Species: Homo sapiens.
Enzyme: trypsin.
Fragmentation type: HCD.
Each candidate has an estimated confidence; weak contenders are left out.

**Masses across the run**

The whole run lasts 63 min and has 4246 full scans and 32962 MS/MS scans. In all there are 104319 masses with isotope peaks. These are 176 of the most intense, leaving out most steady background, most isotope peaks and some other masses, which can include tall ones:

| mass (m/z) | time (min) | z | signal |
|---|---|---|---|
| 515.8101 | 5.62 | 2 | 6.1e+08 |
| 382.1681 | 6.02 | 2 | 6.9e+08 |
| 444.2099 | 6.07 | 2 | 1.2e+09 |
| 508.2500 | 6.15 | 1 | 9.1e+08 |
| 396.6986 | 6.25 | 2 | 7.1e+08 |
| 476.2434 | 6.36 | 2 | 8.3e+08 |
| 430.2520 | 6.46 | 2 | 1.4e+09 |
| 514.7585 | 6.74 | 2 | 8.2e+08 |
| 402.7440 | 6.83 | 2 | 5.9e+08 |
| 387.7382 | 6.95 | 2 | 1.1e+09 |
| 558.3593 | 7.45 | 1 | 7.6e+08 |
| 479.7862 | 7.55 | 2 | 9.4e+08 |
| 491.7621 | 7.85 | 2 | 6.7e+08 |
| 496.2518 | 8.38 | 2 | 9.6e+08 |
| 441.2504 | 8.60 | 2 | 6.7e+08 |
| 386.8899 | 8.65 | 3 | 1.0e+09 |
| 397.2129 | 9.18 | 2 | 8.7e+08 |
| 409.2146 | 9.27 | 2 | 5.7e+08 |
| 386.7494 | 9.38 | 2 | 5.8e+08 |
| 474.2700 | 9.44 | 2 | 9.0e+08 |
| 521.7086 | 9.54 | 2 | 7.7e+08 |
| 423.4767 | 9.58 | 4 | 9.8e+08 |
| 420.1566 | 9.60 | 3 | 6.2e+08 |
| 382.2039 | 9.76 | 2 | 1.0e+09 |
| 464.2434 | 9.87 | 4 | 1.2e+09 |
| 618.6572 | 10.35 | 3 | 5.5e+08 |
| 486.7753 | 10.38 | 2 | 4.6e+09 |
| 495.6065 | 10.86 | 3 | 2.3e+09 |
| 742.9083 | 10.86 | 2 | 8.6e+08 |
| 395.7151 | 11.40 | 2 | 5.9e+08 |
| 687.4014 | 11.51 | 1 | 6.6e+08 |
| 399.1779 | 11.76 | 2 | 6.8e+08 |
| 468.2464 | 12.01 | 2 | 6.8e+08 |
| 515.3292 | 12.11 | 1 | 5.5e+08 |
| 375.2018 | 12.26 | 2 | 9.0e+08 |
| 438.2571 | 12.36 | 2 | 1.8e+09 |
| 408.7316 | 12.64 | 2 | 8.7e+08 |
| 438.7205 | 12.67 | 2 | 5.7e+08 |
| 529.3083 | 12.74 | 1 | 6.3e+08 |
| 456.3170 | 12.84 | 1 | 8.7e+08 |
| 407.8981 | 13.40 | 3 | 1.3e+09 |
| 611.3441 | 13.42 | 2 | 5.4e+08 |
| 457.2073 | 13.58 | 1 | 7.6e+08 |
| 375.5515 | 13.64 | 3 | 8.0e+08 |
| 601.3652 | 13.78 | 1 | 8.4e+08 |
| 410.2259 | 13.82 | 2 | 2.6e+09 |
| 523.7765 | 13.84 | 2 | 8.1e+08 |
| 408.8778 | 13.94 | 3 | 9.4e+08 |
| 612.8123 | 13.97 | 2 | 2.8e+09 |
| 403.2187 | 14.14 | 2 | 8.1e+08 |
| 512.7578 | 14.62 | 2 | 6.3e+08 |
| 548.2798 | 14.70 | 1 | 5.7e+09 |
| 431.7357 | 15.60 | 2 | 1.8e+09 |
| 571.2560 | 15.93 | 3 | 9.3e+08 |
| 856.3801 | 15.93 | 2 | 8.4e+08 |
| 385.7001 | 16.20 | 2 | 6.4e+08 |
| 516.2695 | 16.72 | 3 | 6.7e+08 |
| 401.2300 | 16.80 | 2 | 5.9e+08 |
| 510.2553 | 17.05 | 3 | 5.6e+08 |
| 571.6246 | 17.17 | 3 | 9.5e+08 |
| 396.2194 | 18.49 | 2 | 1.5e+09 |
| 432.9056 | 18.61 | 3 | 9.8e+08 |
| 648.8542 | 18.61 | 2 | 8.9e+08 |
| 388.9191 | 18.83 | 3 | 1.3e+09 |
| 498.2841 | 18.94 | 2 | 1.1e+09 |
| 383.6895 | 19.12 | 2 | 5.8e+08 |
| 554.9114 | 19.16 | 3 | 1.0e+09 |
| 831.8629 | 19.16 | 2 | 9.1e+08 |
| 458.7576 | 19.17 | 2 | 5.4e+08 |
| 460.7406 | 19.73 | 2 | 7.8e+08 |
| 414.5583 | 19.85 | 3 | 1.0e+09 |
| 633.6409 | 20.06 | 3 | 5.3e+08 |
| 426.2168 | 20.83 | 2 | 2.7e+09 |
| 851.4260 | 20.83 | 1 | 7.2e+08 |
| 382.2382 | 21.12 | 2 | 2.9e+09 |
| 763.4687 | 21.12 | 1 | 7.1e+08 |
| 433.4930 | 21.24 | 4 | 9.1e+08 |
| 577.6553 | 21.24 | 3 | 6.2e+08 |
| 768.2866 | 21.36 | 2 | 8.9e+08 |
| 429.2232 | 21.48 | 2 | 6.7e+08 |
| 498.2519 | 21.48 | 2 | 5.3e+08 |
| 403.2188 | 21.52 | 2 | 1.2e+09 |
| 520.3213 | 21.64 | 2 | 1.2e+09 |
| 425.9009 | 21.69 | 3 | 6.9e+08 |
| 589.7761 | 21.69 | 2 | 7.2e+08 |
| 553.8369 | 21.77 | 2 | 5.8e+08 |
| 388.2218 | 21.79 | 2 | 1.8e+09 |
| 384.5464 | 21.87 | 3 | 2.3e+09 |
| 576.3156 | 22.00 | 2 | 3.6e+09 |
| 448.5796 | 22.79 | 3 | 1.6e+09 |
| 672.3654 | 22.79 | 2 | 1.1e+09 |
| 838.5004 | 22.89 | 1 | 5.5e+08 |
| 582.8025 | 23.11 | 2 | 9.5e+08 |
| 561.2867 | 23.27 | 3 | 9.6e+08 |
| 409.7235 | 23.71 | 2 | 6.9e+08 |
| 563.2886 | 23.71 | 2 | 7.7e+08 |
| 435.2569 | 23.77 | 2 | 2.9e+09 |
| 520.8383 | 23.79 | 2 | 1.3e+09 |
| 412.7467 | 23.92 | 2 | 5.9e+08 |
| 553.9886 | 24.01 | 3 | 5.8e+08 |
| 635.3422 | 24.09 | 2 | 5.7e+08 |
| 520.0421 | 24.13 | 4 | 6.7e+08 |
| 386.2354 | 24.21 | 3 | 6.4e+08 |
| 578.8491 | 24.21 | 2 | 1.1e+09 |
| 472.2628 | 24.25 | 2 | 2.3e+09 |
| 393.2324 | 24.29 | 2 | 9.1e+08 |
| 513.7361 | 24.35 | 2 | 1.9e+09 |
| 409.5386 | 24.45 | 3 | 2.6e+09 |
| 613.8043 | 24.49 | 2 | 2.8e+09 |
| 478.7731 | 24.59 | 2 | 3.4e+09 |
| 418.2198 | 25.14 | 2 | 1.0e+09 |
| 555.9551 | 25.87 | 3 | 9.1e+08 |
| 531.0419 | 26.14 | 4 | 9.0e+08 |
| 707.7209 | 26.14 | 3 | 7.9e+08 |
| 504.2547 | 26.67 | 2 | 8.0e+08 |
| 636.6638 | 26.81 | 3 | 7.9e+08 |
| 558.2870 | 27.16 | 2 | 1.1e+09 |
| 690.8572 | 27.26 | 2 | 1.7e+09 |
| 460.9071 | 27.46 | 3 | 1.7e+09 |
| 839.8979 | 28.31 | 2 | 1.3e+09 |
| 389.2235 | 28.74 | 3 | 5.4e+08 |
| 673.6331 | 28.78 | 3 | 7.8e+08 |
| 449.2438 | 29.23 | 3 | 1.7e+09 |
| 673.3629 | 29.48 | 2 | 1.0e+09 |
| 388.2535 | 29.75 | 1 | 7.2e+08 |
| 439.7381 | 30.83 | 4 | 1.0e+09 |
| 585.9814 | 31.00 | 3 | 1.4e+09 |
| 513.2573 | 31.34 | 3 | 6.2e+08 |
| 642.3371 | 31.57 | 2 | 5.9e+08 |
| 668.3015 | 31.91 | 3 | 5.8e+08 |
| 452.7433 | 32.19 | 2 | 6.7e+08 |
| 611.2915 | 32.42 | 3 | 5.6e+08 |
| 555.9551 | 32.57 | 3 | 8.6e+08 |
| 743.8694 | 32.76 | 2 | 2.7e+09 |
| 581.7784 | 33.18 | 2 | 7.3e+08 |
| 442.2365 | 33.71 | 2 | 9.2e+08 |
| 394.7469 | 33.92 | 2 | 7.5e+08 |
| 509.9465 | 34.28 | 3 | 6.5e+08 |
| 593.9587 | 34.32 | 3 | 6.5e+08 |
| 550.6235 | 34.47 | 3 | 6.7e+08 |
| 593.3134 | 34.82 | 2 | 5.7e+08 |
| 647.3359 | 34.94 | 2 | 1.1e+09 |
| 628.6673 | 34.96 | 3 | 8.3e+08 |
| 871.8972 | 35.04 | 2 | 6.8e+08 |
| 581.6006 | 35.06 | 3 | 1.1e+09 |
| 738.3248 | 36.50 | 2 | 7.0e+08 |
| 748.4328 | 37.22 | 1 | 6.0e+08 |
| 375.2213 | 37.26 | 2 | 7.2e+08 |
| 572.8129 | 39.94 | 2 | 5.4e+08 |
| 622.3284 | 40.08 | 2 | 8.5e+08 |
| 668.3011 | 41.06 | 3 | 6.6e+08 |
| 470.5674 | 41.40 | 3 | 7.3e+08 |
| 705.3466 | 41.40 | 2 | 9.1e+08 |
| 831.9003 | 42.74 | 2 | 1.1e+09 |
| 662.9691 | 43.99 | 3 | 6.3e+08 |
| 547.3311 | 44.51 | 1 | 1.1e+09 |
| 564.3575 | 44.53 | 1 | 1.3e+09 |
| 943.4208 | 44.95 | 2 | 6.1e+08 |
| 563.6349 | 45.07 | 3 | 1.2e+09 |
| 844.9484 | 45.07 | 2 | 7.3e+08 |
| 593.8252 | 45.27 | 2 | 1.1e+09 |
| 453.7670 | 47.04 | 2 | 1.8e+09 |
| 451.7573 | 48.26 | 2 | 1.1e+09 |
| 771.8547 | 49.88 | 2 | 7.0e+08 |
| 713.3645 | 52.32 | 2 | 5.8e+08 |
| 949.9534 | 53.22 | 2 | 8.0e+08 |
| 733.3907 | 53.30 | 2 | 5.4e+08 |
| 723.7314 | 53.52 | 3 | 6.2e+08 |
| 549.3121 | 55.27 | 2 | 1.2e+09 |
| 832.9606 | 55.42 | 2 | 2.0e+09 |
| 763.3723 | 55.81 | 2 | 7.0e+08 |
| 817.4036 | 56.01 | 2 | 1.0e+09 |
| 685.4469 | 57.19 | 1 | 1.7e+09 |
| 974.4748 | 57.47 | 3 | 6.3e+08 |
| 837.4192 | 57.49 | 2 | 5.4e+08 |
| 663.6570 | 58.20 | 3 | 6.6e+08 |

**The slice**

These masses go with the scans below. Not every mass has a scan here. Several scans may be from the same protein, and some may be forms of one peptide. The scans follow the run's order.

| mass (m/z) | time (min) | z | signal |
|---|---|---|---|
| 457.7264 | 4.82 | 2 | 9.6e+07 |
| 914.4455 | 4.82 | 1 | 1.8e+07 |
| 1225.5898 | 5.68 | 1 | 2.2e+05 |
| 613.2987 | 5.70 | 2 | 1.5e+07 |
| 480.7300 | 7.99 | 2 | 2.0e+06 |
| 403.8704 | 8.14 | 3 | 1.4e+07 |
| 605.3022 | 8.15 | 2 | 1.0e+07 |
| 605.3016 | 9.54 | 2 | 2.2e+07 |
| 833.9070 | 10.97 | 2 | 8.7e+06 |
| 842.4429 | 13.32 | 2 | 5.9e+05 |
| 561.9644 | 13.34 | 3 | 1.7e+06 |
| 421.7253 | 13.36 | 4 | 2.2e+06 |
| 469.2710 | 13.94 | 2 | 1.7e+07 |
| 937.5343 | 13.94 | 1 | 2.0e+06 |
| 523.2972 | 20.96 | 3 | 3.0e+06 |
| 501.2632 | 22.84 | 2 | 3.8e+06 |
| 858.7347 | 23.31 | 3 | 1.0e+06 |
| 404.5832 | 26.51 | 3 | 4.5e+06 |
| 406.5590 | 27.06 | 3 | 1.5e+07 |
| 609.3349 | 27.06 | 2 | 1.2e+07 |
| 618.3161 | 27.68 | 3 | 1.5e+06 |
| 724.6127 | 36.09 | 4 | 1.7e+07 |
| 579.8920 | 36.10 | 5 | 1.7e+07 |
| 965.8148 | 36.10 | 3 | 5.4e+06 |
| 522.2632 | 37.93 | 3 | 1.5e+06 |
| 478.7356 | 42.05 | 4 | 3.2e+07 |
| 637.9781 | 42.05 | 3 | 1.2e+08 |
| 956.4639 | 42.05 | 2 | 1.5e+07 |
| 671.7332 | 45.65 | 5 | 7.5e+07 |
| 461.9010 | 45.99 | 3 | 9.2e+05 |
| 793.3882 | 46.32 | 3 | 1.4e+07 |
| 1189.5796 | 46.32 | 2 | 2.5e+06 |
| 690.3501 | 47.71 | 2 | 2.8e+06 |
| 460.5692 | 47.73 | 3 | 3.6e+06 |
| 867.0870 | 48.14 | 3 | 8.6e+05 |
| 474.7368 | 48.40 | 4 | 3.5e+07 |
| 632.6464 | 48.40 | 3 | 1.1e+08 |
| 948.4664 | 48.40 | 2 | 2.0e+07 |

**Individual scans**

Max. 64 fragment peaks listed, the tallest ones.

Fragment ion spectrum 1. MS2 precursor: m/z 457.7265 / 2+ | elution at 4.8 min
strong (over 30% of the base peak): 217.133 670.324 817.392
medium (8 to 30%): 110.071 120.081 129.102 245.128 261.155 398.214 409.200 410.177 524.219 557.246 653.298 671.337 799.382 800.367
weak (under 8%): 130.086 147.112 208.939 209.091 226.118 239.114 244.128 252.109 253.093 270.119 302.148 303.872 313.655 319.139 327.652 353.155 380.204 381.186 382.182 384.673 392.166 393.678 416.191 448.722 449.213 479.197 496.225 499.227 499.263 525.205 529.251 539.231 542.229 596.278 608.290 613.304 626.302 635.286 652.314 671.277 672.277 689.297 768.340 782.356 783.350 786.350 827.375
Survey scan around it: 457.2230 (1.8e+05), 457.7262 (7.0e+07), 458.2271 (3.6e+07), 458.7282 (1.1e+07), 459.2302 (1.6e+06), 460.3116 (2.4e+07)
Ranking:
1) PFGNTHNK [high, 99%]
Ion assignments: y7 (817.392); a2 (217.133); y6 (670.324); y2 (261.155); y7-NH3 (800.367); b2 (245.128); y3 (398.214); imm. F (120.081); y6-NH3 (653.298); y1-H2O (129.102); imm. H (110.071); GNTH internal (410.177); y7(2+) (409.200); y7-H2O (799.382); y4 (499.263); y1 (147.112); y6-H2O (652.314); HN internal (252.109); y1-NH3 (130.086); b6(2+) (327.652); y5 (613.304); y2-NH3 (244.128); b3 (302.148); prec-NH3(2+) (449.213); y3-NH3 (381.186); NTH internal (353.155); b7(2+) (384.673); y3-H2O (380.204); TH internal (239.114); b5-H2O (499.227); b7 (768.340); b4 (416.191); b6-NH3(2+) (319.139); prec-H2O(2+) (448.722); y5-NH3 (596.278)

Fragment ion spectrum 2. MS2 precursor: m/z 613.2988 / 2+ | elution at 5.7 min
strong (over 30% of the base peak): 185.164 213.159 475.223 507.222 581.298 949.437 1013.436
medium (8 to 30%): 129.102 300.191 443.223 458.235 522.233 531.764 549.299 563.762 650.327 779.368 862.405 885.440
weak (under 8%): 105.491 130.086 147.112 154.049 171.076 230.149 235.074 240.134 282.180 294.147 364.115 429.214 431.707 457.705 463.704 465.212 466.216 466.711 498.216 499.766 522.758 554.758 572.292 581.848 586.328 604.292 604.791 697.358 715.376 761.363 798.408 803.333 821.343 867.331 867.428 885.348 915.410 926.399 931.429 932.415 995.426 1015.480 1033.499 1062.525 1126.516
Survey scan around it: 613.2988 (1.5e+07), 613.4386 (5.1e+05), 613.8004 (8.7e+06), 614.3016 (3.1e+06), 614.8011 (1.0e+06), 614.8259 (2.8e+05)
Ranking:
1) VISM[+15.9949]EKGGNM[+15.9949]K [high, 99%]
Ion assignments: a2 (185.164); y9-CH4SO (949.437); prec-CH4SO(2+) (581.298); y9-CH4SO(2+) (475.223); y9(2+) (507.222); y9 (1013.436); b2 (213.159); y10-CH4SO(2+) (531.764); y5 (522.233); y1-H2O (129.102); y10(2+) (563.762); y7 (779.368); y6 (650.327); y8-CH4SO (862.405); y5-CH4SO (458.235); b3 (300.191); y1 (147.112); y8-CH4SO(2+) (431.707); y9-H2O(2+) (498.216); SM[+15.9949]E internal (364.115); y6-CH4SO (586.328); y7-CH4SO (715.376); y9-H2O (995.426); y8(2+) (463.704); y8 (926.399); SM[+15.9949] internal (235.074); y2 (294.147); b3-H2O (282.180); y4 (465.212); y1-NH3 (130.086); prec-H2O(2+) (604.292); y10-CH4SO (1062.525); b4-H2O (429.214); y7-H2O (761.363); b10-CH4SO (1015.480); y10 (1126.516); y10-H2O(2+) (554.758); y2-CH4SO (230.149)

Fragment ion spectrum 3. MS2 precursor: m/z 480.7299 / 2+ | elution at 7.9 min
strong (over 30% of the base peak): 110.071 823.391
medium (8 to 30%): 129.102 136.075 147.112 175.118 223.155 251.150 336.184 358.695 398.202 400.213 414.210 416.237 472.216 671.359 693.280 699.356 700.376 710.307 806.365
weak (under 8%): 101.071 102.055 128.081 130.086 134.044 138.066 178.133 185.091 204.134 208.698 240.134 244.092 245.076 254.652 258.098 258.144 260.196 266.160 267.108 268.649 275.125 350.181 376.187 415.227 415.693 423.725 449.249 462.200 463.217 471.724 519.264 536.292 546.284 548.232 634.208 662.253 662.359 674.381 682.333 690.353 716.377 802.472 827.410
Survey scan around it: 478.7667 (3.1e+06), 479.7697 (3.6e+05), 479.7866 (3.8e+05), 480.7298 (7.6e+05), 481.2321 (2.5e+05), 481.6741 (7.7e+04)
Ranking:
1) HLREYQD [fairly high, 95%]
Ion assignments: imm. H (110.071); y6 (823.391); y5 (710.307); prec-NH3(2+) (472.216); b6(2+) (414.210); y6-NH3 (806.365); a2 (223.155); b5 (699.356); imm. Y (136.075); b2 (251.150); a5 (671.359); y5-NH3 (693.280); b5(2+) (350.181); y2-NH3 (245.076); y1 (134.044); imm. Q (101.071); y2-H2O (244.092); b4 (536.292); imm. E (102.055); b4-NH3 (519.264); b4(2+) (268.649); b6 (827.410); prec-H2O(2+) (471.724); b5-NH3 (682.333)

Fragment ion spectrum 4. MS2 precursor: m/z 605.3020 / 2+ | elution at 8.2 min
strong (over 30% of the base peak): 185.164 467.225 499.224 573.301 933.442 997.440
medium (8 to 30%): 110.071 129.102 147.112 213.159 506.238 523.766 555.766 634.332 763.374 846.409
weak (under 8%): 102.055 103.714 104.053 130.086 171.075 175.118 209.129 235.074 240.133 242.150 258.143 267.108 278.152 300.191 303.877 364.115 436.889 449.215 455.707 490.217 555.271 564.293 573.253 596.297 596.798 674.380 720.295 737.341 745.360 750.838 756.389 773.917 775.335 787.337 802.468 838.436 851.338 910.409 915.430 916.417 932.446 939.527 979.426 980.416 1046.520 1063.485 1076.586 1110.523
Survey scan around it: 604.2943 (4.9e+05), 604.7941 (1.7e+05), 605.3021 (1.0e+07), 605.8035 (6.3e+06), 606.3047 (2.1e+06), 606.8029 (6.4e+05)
Against scan 2, this peptide measures about 15.99 Da lighter. The peaks in common include scan 2's b2, b3 and y1. Shifted by that mass: scan 2's y2 to 278.152, y4 to 449.215, y5 to 506.238, y6 to 634.332, y7 to 763.374.
Ranking:
1) VISM[+15.9949]EKGGNMK [high, 99%]
Ion assignments: a2 (185.164); y9-CH4SO (933.442); y9 (997.440); y9(2+) (499.224); prec-CH4SO(2+) (573.301); y9-CH4SO(2+) (467.225); b2 (213.159); y10(2+) (555.766); y5 (506.238); y7 (763.374); y1-H2O (129.102); y1 (147.112); y6 (634.332); y10-CH4SO(2+) (523.766); y8-CH4SO (846.409); y9-H2O (979.426); y8 (910.409); b9 (932.446); y1-NH3 (130.086); y8(2+) (455.707); y2 (278.152); SM[+15.9949]E internal (364.115); y9-H2O(2+) (490.217); b3 (300.191); EK-H2O internal (240.133); SM[+15.9949] internal (235.074); y10-CH4SO (1046.520); y9-NH3 (980.416); EK internal (258.143); imm. M (104.053); y7-H2O (745.360); prec-H2O(2+) isotope (596.798); y10 (1110.523); b10 (1063.485); y4 (449.215); prec-H2O(2+) (596.297); imm. E (102.055)

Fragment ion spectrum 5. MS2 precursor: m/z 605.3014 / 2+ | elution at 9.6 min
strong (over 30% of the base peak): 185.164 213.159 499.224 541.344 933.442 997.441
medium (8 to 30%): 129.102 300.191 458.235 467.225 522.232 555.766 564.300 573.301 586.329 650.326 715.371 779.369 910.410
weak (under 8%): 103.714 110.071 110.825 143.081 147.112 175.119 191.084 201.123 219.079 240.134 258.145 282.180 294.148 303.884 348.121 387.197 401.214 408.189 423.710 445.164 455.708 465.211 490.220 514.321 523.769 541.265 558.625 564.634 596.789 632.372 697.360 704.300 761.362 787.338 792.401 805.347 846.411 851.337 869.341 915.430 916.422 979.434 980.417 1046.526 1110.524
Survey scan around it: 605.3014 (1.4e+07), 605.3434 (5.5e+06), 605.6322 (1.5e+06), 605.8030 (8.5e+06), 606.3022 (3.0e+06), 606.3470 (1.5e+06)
The same precursor as scan 4. A modification may sit on another residue here, which would move the fragments between the two sites. Shared peaks include scan 4's b3, y1, y8, y8(2+), y9, y9(2+), y10 and y10(2+).
Ranking:
1) VISMEKGGNM[+15.9949]K [high, 99%]
Ion assignments: a2 (185.164); y9 (997.441); y9-CH4SO (933.442); b2 (213.159); y9(2+) (499.224); y9-CH4SO(2+) (467.225); y5 (522.232); y1-H2O (129.102); prec-CH4SO(2+) (573.301); y6 (650.326); y7 (779.369); b3 (300.191); y10(2+) (555.766); y5-CH4SO (458.235); y7-CH4SO (715.371); y8 (910.410); y6-CH4SO (586.329); SM-CO internal (191.084); y8-CH4SO (846.411); b3-H2O (282.180); y9-H2O (979.434); y10-CH4SO(2+) (523.769); y9-NH3 (980.417); IS internal (201.123); SME internal (348.121); SM internal (219.079); y1 (147.112); y8(2+) (455.708); y10-CH4SO (1046.526); y10 (1110.524); EK-H2O internal (240.134); y7-H2O (761.362); y4-CH4SO (401.214); y4 (465.211); y8-CH4SO(2+) (423.710); y9-H2O(2+) (490.220); prec-NH3(2+) (596.789); y3 (408.189); EK internal (258.145); y2 (294.148)

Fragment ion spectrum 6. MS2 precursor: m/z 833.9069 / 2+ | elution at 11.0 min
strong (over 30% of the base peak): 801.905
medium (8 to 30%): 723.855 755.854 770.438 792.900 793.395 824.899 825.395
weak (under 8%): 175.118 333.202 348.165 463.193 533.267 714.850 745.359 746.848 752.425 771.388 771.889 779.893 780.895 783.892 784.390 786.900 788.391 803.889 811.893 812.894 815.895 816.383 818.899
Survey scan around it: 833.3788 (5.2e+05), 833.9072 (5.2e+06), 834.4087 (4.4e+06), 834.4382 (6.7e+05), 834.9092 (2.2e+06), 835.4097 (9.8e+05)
Ranking:
1) RM[+15.9949]FGGPGTASRPSSSR [low, 60%]
Ion assignments: prec-CH4SO(2+) (801.905); y15(2+) (755.854); y15-CH4SO(2+) (723.855); prec-NH3(2+) (825.395); prec-H2O(2+) (824.899); b15(2+) (746.848); y5 (533.267); y1 (175.118)

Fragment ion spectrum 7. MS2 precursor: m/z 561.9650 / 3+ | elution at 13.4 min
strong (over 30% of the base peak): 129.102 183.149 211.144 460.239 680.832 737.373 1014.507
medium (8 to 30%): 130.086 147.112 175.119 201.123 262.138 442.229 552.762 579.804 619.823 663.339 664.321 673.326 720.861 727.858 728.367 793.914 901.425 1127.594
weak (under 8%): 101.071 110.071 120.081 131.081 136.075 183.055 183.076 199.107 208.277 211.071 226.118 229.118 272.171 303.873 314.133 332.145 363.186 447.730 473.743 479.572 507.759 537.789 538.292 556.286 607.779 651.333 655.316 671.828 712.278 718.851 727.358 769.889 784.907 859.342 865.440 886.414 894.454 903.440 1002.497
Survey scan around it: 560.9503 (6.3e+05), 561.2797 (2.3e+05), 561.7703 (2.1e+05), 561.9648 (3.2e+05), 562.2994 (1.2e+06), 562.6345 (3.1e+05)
Ranking:
1) PIISDRHGGYKPTDK [high, 99%]
Ion assignments: a2 (183.149); y13(2+) (737.373); y1-H2O (129.102); y4 (460.239); b2 (211.144); y12(2+) (680.832); y14(2+) (793.914); y13-H2O(2+) (728.367); IS internal (201.123); y1 (147.112); y1-NH3 (130.086); y4-H2O (442.229); y2 (262.138); y10(2+) (579.804); y12-H2O(2+) (671.828); imm. H (110.071); y14-H2O(2+) (784.907); PTD internal (314.133); y9 (1002.497); prec-NH3(3+) (556.286); imm. Y (136.075); y3 (363.186); y8 (865.440); PT internal (199.107)

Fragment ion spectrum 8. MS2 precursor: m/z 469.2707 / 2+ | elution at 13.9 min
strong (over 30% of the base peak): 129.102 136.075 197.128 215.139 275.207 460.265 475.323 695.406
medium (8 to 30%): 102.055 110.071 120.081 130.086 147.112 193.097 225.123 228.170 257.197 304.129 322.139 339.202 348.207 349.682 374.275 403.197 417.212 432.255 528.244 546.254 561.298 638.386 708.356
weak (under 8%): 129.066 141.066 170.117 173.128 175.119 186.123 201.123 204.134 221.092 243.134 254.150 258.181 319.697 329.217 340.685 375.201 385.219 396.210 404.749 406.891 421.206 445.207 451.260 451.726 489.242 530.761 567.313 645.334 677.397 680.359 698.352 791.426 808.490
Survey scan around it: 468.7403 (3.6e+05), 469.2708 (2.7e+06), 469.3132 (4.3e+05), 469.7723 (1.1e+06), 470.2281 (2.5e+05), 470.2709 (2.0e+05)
Ranking:
1) ELGYTVKK [high, 99%]
Ion assignments: y6 (695.406); a2 (215.139); y1-H2O (129.102); imm. Y (136.075); y4 (475.323); y2 (275.207); prec-H2O(2+) (460.265); y1 (147.112); b2-H2O (225.123); GY-CO internal (193.097); y1-NH3 (130.086); GYT internal (322.139); GYT-H2O internal (304.129); y6(2+) (348.207); y3 (374.275); y5 (638.386); y6-H2O(2+) (339.202); VK internal (228.170); a1 (102.055); b5-H2O (546.254); y2-H2O (257.197); y7 (808.490); y7(2+) (404.749); GY internal (221.092); b2 (243.134); y6-H2O (677.397); GYTV internal (421.206); y5(2+) (319.697); b7 (791.426); b4-H2O (445.207); TV-CO internal (173.128); TV internal (201.123); TVK internal (329.217); y2-NH3 (258.181)

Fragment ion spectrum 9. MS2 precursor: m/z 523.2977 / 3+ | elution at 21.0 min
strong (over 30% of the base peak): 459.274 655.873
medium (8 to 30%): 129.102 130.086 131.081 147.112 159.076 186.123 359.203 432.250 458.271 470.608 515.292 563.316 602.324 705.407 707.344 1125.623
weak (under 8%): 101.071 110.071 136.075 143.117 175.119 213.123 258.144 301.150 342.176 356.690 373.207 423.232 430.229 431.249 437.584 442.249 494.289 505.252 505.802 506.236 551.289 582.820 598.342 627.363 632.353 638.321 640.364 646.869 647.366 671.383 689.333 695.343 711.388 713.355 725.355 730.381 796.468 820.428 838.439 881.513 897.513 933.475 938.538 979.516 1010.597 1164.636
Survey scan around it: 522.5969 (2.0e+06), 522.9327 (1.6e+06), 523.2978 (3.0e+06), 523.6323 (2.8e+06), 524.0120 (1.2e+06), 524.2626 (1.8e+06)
Ranking:
1) SAVGKDLTRPLGPEK [high, 99%]
Ion assignments: y12(2+) (655.873); y1-H2O (129.102); a2 (131.081); y13(2+) (705.407); b2 (159.076); y1 (147.112); y10(2+) (563.316); y13(3+) (470.608); y10 (1125.623); y1-NH3 (130.086); b12(2+) (598.342); y11(2+) (627.363); y6 (640.364); y8 (897.513); b14(2+) (711.388); y9(2+) (505.802); y4 (430.229); y9 (1010.597); b3 (258.144); y12-NH3(2+) (647.366); b13(2+) (646.869); y14(3+) (494.289); y3 (373.207); GKD internal (301.150); y7 (796.468); y12(3+) (437.584)

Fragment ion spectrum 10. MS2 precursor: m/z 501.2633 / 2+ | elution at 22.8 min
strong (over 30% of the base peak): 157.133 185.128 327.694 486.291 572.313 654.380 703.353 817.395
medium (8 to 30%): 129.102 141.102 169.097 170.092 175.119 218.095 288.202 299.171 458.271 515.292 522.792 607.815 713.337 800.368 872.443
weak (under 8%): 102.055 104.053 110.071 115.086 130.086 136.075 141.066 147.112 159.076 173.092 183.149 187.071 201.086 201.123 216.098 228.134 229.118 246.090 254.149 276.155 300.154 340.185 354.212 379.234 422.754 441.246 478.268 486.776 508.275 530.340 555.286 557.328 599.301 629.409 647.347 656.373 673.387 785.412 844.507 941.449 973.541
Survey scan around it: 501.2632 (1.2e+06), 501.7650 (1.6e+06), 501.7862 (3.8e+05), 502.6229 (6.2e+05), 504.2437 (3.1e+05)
Ranking:
1) ALNMGGPSVR [high, 99%]
Ion assignments: y6 (572.313); a2 (157.133); y8 (817.395); y7 (703.353); b2 (185.128); b3 (299.171); y8-NH3 (800.368); y5 (515.292); y1 (175.119); y4 (458.271); NM-CO internal (218.095); LN internal (228.134); NM internal (246.090); y6-NH3 (555.286); y4-NH3 (441.246); imm. M (104.053)

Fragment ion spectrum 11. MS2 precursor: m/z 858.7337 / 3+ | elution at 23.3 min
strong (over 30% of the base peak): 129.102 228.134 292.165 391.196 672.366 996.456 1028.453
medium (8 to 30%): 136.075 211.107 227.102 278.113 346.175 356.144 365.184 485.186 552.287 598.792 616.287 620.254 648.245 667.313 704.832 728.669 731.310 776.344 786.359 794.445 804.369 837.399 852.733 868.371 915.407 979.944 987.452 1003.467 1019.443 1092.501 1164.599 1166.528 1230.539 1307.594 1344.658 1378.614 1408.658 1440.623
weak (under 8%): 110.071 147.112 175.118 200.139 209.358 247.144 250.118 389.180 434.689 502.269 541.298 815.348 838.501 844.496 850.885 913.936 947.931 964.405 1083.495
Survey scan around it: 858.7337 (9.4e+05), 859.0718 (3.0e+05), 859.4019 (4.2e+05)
Ranking:
1) LNYKPEEEYPDLSKHN[+0.9840]NHM[+15.9949]AK [fairly high, 95%]
Ion assignments: y17(2+) (1028.453); y1-H2O (129.102); b2 (228.134); YK internal (292.165); y8 (996.456); b3 (391.196); y5 (616.287); prec-CH4SO(3+) (837.399); imm. Y (136.075); y7 (868.371); y6 (731.310); PEEE internal (485.186); y12 (1408.658); y17-H2O(2+) (1019.443); PEEEY internal (648.245); prec-H2O(3+) (852.733); y18(3+) (728.669); y12-CH4SO (1344.658); PEE internal (356.144); y13(2+) (786.359); b2-NH3 (211.107); y7-CH4SO (804.369); y6-CH4SO (667.313); b16(2+) (979.944); b9 (1166.528); b11 (1378.614); y18(2+) (1092.501); y3 (365.184); y5-CH4SO (552.287); y10(2+) (598.792); NY internal (278.113); PE internal (227.102); y15(2+) (915.407); b8 (1003.467); y12(2+) (704.832); y1 (147.112); a2 (200.139); y7(2+) (434.689); y9 (1083.495); imm. H (110.071); PDLSK internal (541.298); b4-NH3 (502.269); y14(2+) (850.885); NY-CO internal (250.118); b15-NH3(2+) (913.936)

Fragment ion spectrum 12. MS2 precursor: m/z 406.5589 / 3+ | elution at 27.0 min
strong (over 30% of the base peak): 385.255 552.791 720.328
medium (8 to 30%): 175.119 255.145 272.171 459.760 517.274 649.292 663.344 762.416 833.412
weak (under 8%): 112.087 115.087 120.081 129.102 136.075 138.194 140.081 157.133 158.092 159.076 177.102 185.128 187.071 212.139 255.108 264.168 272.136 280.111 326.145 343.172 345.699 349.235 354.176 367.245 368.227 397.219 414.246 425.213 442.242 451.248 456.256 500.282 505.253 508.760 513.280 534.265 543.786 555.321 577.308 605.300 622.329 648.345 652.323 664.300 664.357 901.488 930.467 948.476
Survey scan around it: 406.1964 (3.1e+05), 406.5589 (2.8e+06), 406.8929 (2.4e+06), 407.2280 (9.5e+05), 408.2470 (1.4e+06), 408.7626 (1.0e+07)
Ranking:
1) IADRVYDIPR [high, 99%]
Ion assignments: y9(2+) (552.791); y3 (385.255); y7(2+) (459.760); y8(2+) (517.274); y1 (175.119); y2-NH3 (255.145); y2 (272.171); b7 (833.412); y5 (663.344); y6 (762.416); y4 (500.282); a2 (157.133); DRVY internal (534.265); imm. Y (136.075); ADR internal (343.172); imm. R-NH3 (112.087); y7-NH3(2+) (451.248); b2 (185.128); y1-NH3 (158.092); b4 (456.256); AD internal (187.071); y9-H2O(2+) (543.786); AD-CO internal (159.076); y7-NH3 (901.488); b5 (555.321); y3-NH3 (368.227); DR internal (272.136); y8-NH3(2+) (508.760); ADRV internal (442.242); y3-H2O (367.245)

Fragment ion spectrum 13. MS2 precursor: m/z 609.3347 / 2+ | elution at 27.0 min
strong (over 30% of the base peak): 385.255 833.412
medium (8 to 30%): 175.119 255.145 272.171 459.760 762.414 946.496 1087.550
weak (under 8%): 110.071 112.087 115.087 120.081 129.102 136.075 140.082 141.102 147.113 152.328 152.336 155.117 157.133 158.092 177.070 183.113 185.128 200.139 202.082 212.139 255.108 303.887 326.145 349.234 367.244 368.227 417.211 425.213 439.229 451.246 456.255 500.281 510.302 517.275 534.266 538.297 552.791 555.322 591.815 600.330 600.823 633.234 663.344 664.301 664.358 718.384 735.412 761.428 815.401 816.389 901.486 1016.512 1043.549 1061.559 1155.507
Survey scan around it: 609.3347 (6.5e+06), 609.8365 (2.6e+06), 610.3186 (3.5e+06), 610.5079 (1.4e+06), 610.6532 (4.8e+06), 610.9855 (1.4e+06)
The same neutral mass as scan 12, at another charge and at about the same time. Recurring here: scan 12's y2, y3, y4, y5, y6, y7(2+), y8(2+) and y9(2+).
Ranking:
1) IADRVYDIPR [high, 99%]
Ion assignments: b7 (833.412); y3 (385.255); y7(2+) (459.760); y1 (175.119); y2-NH3 (255.145); b8 (946.496); y2 (272.171); y9-NH3 (1087.550); y6 (762.414); y5 (663.344); y8-NH3 (1016.512); DRVY internal (534.266); b4 (456.255); prec-NH3(2+) (600.823); a2 (157.133); b2 (185.128); y4 (500.281); b9 (1043.549); imm. R-NH3 (112.087); y7-NH3 (901.486); y1-NH3 (158.092); b4-NH3 (439.229); prec-H2O(2+) (600.330); y8(2+) (517.275); b7-NH3 (816.389); y3-H2O (367.244); imm. Y (136.075); y3-NH3 (368.227); b5-NH3 (538.297); y9(2+) (552.791); b7(2+) (417.211); b6 (718.384); b5 (555.322); y7-NH3(2+) (451.246); b7-H2O (815.401)

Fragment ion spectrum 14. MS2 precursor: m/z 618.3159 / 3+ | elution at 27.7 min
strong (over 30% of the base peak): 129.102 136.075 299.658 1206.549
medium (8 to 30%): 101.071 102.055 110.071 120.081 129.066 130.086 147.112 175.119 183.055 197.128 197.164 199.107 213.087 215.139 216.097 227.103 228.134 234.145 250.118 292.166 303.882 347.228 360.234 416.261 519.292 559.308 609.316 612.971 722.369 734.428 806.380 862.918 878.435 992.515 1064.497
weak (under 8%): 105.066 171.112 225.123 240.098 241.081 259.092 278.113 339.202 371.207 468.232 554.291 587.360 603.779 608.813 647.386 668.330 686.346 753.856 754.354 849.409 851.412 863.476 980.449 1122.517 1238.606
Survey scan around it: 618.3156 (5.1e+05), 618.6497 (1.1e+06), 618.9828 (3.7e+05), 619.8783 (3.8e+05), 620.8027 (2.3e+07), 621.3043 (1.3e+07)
Ranking:
1) KLNYKPEEEYPDLSK [high, 99%]
Ion assignments: y1-H2O (129.102); imm. Y (136.075); y10 (1206.549); y5 (559.308); y2 (234.145); y1 (147.112); y3 (347.228); y1-NH3 (130.086); imm. E (102.055); y6 (722.369); y14(2+) (862.918); y13(2+) (806.380); b4 (519.292); b12(2+) isotope (754.354); b5 (647.386); b12(2+) (753.856); y10(2+) (603.779); y8 (980.449); b3-NH3 (339.202); y7 (851.412)

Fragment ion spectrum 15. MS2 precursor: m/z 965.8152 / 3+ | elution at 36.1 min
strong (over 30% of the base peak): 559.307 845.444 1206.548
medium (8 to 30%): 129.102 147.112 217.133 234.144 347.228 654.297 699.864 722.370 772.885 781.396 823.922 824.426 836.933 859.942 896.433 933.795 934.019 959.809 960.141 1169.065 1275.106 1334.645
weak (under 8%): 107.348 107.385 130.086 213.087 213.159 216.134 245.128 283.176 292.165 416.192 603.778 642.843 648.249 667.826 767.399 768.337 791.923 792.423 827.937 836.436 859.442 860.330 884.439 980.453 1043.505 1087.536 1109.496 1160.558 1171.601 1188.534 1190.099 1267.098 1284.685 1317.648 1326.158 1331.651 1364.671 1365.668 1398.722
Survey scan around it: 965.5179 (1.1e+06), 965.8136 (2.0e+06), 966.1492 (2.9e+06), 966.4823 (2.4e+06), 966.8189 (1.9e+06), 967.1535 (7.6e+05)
Relative to scan 14, the neutral mass is about 1042.50 Da heavier. Shared peaks include scan 14's y1, y2, y3, y5, y6, y8, y10 and y10(2+). Shifted by that mass, divided by the ion's charge: scan 14's b12(2+) to 1275.106 (b21(2+) here).
Ranking:
1) PFGNTHNKFKLNYKPEEEYPDLSK [high, 99%]
Ion assignments: y10 (1206.548); b14(2+) (845.444); y5 (559.307); b13(2+) (781.396); y1-H2O (129.102); prec-NH3(3+) (960.141); y2 (234.144); y3 (347.228); b14-NH3(2+) (836.933); a2 (217.133); b19(2+) (1169.065); y6 (722.370); y1 (147.112); b21(2+) (1275.106); b12(2+) (699.864); y11 (1334.645); b13-NH3(2+) (772.885); prec-H2O(3+) (959.809); b8 (896.433); b6 (654.297); YK internal (292.165); y10(2+) (603.778); y8 (980.453); y11(2+) (667.826); b22(2+) (1331.651); y22(3+) (884.439); b18(2+) (1087.536); PEEEY internal (648.249); b10 (1171.601); b2 (245.128); b7 (768.337); y19(2+) (1190.099); y1-NH3 (130.086); b14-H2O(2+) (836.436); b11(2+) (642.843); y22(2+) (1326.158); y2-H2O (216.134); b12 (1398.722); b4 (416.192); b9 (1043.505); b11 (1284.685); PD internal (213.087); b19-NH3(2+) (1160.558); y9 (1109.496); y10-H2O (1188.534); y22-NH3(2+) (1317.648)

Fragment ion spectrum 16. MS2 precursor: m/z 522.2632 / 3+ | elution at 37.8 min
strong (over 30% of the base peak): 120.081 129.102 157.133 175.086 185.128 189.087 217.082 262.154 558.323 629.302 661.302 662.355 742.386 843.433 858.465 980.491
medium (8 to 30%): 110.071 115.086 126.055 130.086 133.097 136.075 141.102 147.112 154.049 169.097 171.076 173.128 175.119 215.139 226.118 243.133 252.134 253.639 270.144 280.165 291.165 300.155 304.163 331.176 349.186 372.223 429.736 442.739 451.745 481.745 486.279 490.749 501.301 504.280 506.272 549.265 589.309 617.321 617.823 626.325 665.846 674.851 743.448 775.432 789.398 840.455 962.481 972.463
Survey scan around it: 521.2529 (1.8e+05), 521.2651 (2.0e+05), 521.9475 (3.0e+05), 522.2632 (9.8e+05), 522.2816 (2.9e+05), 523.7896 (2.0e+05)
Ranking:
1) SEPATVHTIGSYFR [high, 99%]
Ion assignments: a2 (189.087); y7 (843.433); y5 (629.302); y8 (980.491); y6 (742.386); imm. F (120.081); b2 (217.082); imm. H (110.071); y8-H2O(2+) (481.745); y12(2+) (674.851); y8(2+) (490.749); PAT internal (270.144); y1 (175.119); PAT-H2O internal (252.134); y11-H2O(2+) isotope (617.823); y11-H2O(2+) (617.321); y11(2+) (626.325); y8-H2O (962.481); y12-H2O(2+) (665.846); PATVH internal (506.272); imm. Y (136.075)

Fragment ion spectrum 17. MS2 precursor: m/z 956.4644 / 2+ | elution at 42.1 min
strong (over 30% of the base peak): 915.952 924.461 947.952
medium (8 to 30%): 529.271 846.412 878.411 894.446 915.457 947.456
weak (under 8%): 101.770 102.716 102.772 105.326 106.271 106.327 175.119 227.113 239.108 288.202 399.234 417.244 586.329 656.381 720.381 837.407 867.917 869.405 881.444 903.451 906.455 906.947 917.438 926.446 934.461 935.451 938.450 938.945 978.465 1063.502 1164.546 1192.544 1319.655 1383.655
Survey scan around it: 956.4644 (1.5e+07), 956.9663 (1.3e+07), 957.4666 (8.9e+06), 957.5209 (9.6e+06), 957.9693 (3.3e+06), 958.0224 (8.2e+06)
Ranking:
1) SRLGDLYEEEM[+15.9949]RELR [high, 99%]
Ion assignments: prec-CH4SO(2+) (924.461); prec-NH3(2+) (947.952); prec-H2O(2+) (947.456); b5 (529.271); y10 (1383.655); y10-CH4SO (1319.655); y2 (288.202); b8 (934.461); b10 (1192.544); b9 (1063.502); b14(2+) (869.405); y1 (175.119); b8-NH3 (917.438); y5 (720.381); y5-CH4SO (656.381); y3 (417.244); b2-NH3 (227.113); a10 (1164.546); y3-H2O (399.234); y7 (978.465)

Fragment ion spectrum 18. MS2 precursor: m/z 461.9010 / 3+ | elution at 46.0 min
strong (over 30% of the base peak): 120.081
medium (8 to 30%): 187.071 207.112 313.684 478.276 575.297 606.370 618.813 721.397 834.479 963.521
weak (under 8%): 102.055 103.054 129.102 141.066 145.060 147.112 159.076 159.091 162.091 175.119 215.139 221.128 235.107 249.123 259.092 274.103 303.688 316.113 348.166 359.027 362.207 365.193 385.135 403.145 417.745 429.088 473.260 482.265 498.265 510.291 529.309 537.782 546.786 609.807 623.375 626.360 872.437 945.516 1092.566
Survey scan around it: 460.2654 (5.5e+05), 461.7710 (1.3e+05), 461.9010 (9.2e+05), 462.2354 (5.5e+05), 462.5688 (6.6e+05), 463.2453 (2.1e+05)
Ranking:
1) FSGEELDKLW[+3.9949]R [fairly high, 90%]
Ion assignments: imm. F (120.081); y10(2+) (618.813); y5 (721.397); y9(2+) (575.297); y4 (606.370); a2 (207.112); y6 (834.479); GE internal (187.071); y3 (478.276); y7 (963.521); y1 (175.119); y2 (365.193); SGE internal (274.103); y7(2+) (482.265); y7-H2O(2+) (473.260); imm. E (102.055); GEE internal (316.113); GE-CO internal (159.076); SGEE internal (403.145); SG internal (145.060); y10-H2O(2+) (609.807); y8(2+) (546.786); y6(2+) (417.745); b2 (235.107); y8-H2O(2+) (537.782); y2-NH3 (348.166); EE internal (259.092); imm. W (159.091); y7-H2O (945.516); y4(2+) (303.688); y8 (1092.566)

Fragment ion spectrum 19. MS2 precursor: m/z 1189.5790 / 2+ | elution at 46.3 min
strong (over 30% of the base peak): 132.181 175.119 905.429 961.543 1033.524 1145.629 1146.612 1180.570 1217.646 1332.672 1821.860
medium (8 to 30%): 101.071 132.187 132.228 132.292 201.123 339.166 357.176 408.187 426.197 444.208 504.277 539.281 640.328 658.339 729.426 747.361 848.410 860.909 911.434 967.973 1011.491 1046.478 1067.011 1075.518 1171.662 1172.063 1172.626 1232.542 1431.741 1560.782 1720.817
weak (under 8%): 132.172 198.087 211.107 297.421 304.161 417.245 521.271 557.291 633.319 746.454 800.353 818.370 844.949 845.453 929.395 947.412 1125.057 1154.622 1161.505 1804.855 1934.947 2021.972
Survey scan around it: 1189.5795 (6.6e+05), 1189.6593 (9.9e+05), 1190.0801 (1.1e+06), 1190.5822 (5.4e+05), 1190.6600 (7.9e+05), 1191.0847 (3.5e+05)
Ranking:
1) Q[+0.9840]VQSLTC[+57.0215]EVDALKGTNESLER [high, 99%]
Ion assignments: y8 (905.429); y9 (1033.524); y11 (1217.646); prec-H2O(2+) (1180.570); y12 (1332.672); y1 (175.119); y10 (1146.612); y16 (1821.860); y15 (1720.817); y13 (1431.741); b4-H2O (426.197); y18(2+) (1011.491); y14 (1560.782); y4 (504.277); b6-H2O (640.328); b5-H2O (539.281); y19-NH3(2+) (1067.011); y19(2+) (1075.518); b3 (357.176); b4 (444.208); y16(2+) (911.434); b3-H2O (339.166); y6 (747.361); y7 (848.410); a2 (201.123); imm. Q (101.071); b6 (658.339); b11 (1232.542); b9 (1046.478); y15(2+) (860.909); y17(2+) (967.973); b8 (947.412); b10 (1161.505); b2-H2O (211.107); b5 (557.291); y5 (633.319); y18 (2021.972); y20(2+) (1125.057); y17 (1934.947); b7 (818.370); y3 (417.245); b7-H2O (800.353); b8-H2O (929.395); y2 (304.161)

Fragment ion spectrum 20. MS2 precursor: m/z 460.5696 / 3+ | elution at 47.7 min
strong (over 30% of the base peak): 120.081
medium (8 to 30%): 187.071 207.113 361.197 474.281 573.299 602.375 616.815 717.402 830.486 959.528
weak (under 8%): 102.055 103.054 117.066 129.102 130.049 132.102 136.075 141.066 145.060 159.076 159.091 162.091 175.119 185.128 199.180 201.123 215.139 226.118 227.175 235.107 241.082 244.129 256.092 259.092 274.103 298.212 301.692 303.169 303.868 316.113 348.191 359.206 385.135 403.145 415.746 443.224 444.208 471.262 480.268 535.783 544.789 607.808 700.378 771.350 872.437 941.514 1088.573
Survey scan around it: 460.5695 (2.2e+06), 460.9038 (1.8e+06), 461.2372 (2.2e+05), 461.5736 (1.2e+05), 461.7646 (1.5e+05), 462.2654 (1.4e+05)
Against scan 18, this peptide measures about 3.99 Da lighter. Recurring here: that scan's b2 and y1. Shifted by that mass, divided by the ion's charge: scan 18's y2 to 361.197, y3 to 474.281, y4 to 602.375, y4(2+) to 301.692, y5 to 717.402.
Ranking:
1) FSGEELDKLWR [high, 99%]
Ion assignments: imm. F (120.081); y5 (717.402); y10(2+) (616.815); y6 (830.486); y4 (602.375); a2 (207.113); y9(2+) (573.299); y3 (474.281); y7 (959.528); GE internal (187.071); y2 (361.197); y1 (175.119); imm. E (102.055); y7-H2O(2+) (471.262); GE-CO internal (159.076); SGE internal (274.103); GEE internal (316.113); y7(2+) (480.268); SG internal (145.060); b2 (235.107); SGEE internal (403.145); EE internal (259.092); y8-H2O(2+) (535.783); y8(2+) (544.789); y10-H2O(2+) (607.808); y6(2+) (415.746); imm. W (159.091); y7-H2O (941.514); EE-H2O internal (241.082); SGE-H2O internal (256.092); DK internal (244.129); SG-CO internal (117.066); y8 (1088.573); y5(2+) (359.206); y4(2+) (301.692); y5-NH3 (700.378)

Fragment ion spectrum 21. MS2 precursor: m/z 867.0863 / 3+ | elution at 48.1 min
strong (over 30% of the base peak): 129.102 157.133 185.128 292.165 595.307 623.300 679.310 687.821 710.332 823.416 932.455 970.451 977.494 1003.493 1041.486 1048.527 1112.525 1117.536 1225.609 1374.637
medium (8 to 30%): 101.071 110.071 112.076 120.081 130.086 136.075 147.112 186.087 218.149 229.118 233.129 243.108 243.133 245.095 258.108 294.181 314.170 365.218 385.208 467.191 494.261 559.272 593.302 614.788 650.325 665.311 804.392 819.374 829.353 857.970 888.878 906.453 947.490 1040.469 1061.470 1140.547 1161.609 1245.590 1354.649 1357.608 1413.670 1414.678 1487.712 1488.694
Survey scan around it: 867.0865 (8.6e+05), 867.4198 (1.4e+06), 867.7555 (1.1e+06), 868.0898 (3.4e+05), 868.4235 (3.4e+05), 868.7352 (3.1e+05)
Ranking:
1) ALEAAHGPGQANQEIAAM[+15.9949]IDTEFAK [high, 99%]
Ion assignments: y10 (1112.525); y9 (1041.486); y10-CH4SO (1048.527); b10 (932.455); a2 (157.133); b11 (1003.493); y1-H2O (129.102); b14(2+) (687.821); y7 (823.416); b13(2+) (623.300); b2 (185.128); y9-CH4SO (977.494); y6 (710.332); y11 (1225.609); y8 (970.451); b14 (1374.637); y5 (595.307); b12 (1117.536); b14-NH3(2+) (679.310); y1 (147.112); y3 (365.218); imm. H (110.071); b6 (593.302); y8-CH4SO (906.453); QE internal (258.108); imm. F (120.081); y11-CH4SO (1161.609); b3 (314.170); y2 (218.149); imm. Q (101.071); y12 (1354.649); NQ internal (243.108); b13 (1245.590); b7 (650.325); y1-NH3 (130.086); b9 (804.392); b12(2+) (559.272); b14-NH3 (1357.608); b4 (385.208); b15 (1487.712); b13-NH3(2+) (614.788); y4 (494.261); GQ internal (186.087); ID internal (229.118); LE internal (243.133)

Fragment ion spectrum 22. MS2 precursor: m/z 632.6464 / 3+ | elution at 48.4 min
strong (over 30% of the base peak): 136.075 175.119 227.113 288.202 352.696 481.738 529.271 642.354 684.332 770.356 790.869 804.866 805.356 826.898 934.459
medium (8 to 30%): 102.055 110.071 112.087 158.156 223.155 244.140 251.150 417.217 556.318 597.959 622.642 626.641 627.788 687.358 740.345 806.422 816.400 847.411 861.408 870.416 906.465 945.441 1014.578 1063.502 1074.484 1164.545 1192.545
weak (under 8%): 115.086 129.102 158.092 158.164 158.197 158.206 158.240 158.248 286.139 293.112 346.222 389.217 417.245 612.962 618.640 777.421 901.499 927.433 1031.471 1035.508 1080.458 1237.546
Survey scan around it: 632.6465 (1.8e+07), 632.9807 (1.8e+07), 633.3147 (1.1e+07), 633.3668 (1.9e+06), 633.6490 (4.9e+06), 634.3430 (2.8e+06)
Relative to scan 17, the neutral mass is about 16.00 Da lighter. Recurring here: that scan's b5, b8, b9, b10, y1, y2 and y3. Moved by the same mass, divided by the ion's charge: scan 17's b14(2+) to 861.408.
Ranking:
1) SRLGDLYEEEMRELR [high, 99%]
Ion assignments: y2 (288.202); b5 (529.271); y10(2+) (684.332); y13(2+) (826.898); b13(2+) (804.866); y5(2+) (352.696); imm. Y (136.075); y12(2+) (770.356); b6 (642.354); b2-NH3 (227.113); y1 (175.119); y7(2+) (481.738); b8 (934.459); b10 (1192.545); y7-NH3 (945.441); y6(2+) (417.217); b12(2+) (740.345); prec-H2O(3+) (626.641); imm. E (102.055); b9 (1063.502); y6-NH3 (816.400); y8-NH3 (1074.484); b14(2+) (861.408); y5-NH3 (687.358); b2 (244.140); a10 (1164.545); a8 (906.465); y4-NH3 (556.318); y9(2+) (627.788); imm. R-NH3 (112.087); a9 (1035.508); y3 (417.245); y1-NH3 (158.092); y9-NH3 (1237.546); YE internal (293.112); LGD internal (286.139)

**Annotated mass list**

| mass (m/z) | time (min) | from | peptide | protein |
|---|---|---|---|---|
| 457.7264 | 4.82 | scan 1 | PFGNTHNK | CKM |
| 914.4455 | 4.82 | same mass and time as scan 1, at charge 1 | PFGNTHNK | CKM |
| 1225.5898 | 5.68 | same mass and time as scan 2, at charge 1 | VISM[+15.9949]EKGGNM[+15.9949]K | CKM (or a close relative) |
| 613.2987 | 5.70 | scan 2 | VISM[+15.9949]EKGGNM[+15.9949]K | CKM (or a close relative) |
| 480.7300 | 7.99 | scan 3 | HLREYQD | VIM (or a close relative) |
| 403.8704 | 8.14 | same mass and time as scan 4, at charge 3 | VISM[+15.9949]EKGGNMK | CKM (or a close relative) |
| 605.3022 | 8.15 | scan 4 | VISM[+15.9949]EKGGNMK | CKM (or a close relative) |
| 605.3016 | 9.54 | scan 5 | VISMEKGGNM[+15.9949]K | CKM (or a close relative) |
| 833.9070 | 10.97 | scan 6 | RM[+15.9949]FGGPGTASRPSSSR (uncertain) | VIM, if the peptide is right |
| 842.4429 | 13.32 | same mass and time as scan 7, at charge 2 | PIISDRHGGYKPTDK | CKM |
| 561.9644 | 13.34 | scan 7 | PIISDRHGGYKPTDK | CKM |
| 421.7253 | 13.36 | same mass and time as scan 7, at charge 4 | PIISDRHGGYKPTDK | CKM |
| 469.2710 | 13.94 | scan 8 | ELGYTVKK | LRPAP1 |
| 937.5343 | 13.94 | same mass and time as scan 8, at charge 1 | ELGYTVKK | LRPAP1 |
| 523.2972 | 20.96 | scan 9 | SAVGKDLTRPLGPEK | TACC2 |
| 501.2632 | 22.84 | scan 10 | ALNMGGPSVR | FSD2 |
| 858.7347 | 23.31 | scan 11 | LNYKPEEEYPDLSKHN[+0.9840]NHM[+15.9949]AK | CKM |
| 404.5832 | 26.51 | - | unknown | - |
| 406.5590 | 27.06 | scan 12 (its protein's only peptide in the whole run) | IADRVYDIPR | NDUFAF5 (rests on one peptide) |
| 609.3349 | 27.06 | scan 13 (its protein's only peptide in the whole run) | IADRVYDIPR | NDUFAF5 (rests on one peptide) |
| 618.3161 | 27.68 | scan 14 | KLNYKPEEEYPDLSK | CKM |
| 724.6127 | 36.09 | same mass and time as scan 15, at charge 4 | PFGNTHNKFKLNYKPEEEYPDLSK | CKM |
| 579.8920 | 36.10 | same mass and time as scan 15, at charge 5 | PFGNTHNKFKLNYKPEEEYPDLSK | CKM |
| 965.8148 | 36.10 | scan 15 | PFGNTHNKFKLNYKPEEEYPDLSK | CKM |
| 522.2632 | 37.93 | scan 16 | SEPATVHTIGSYFR | FSD2 |
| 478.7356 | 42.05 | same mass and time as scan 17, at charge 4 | SRLGDLYEEEM[+15.9949]RELR | VIM |
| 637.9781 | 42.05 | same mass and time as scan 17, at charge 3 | SRLGDLYEEEM[+15.9949]RELR | VIM |
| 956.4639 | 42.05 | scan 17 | SRLGDLYEEEM[+15.9949]RELR | VIM |
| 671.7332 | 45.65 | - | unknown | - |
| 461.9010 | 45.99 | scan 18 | FSGEELDKLW[+3.9949]R | LRPAP1 |
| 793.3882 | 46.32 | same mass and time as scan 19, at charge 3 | Q[+0.9840]VQSLTC[+57.0215]EVDALKGTNESLER | VIM |
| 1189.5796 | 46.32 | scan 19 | Q[+0.9840]VQSLTC[+57.0215]EVDALKGTNESLER | VIM |
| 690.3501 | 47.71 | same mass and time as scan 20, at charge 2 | FSGEELDKLWR | LRPAP1 |
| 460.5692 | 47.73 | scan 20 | FSGEELDKLWR | LRPAP1 |
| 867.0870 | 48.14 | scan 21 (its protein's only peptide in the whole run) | ALEAAHGPGQANQEIAAM[+15.9949]IDTEFAK | TAB1 (rests on one peptide) |
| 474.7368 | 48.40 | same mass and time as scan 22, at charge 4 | SRLGDLYEEEMRELR | VIM |
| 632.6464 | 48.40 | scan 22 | SRLGDLYEEEMRELR | VIM |
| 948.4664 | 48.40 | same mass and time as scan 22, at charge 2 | SRLGDLYEEEMRELR | VIM |

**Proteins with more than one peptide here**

- Scans 1, 2, 4, 5, 7, 11, 14 and 15: 6 peptides of Creatine kinase M-type (CKM, P06732). These scans cover residues 2-32, 91-105 and 237-247 of its 381 residues. 1 of the peptides could also come from a close relative.
- Scans 3, 17, 19 and 22: 3 peptides of Vimentin (VIM, P08670). These scans cover residues 144-158, 322-342 and 379-385 of its 466 residues. 1 of the peptides could also come from a close relative. Scan 6 may belong here too.
- Scans 8, 18 and 20: 2 peptides of Alpha-2-macroglobulin receptor-associated protein (LRPAP1, P30533). These scans cover residues 164-174 and 333-340 of its 357 residues.
- Scans 10 and 16: 2 peptides of Fibronectin type III and SPRY domain-containing protein 2 (FSD2, A1L4K1). These scans cover residues 544-567 of its 749 residues.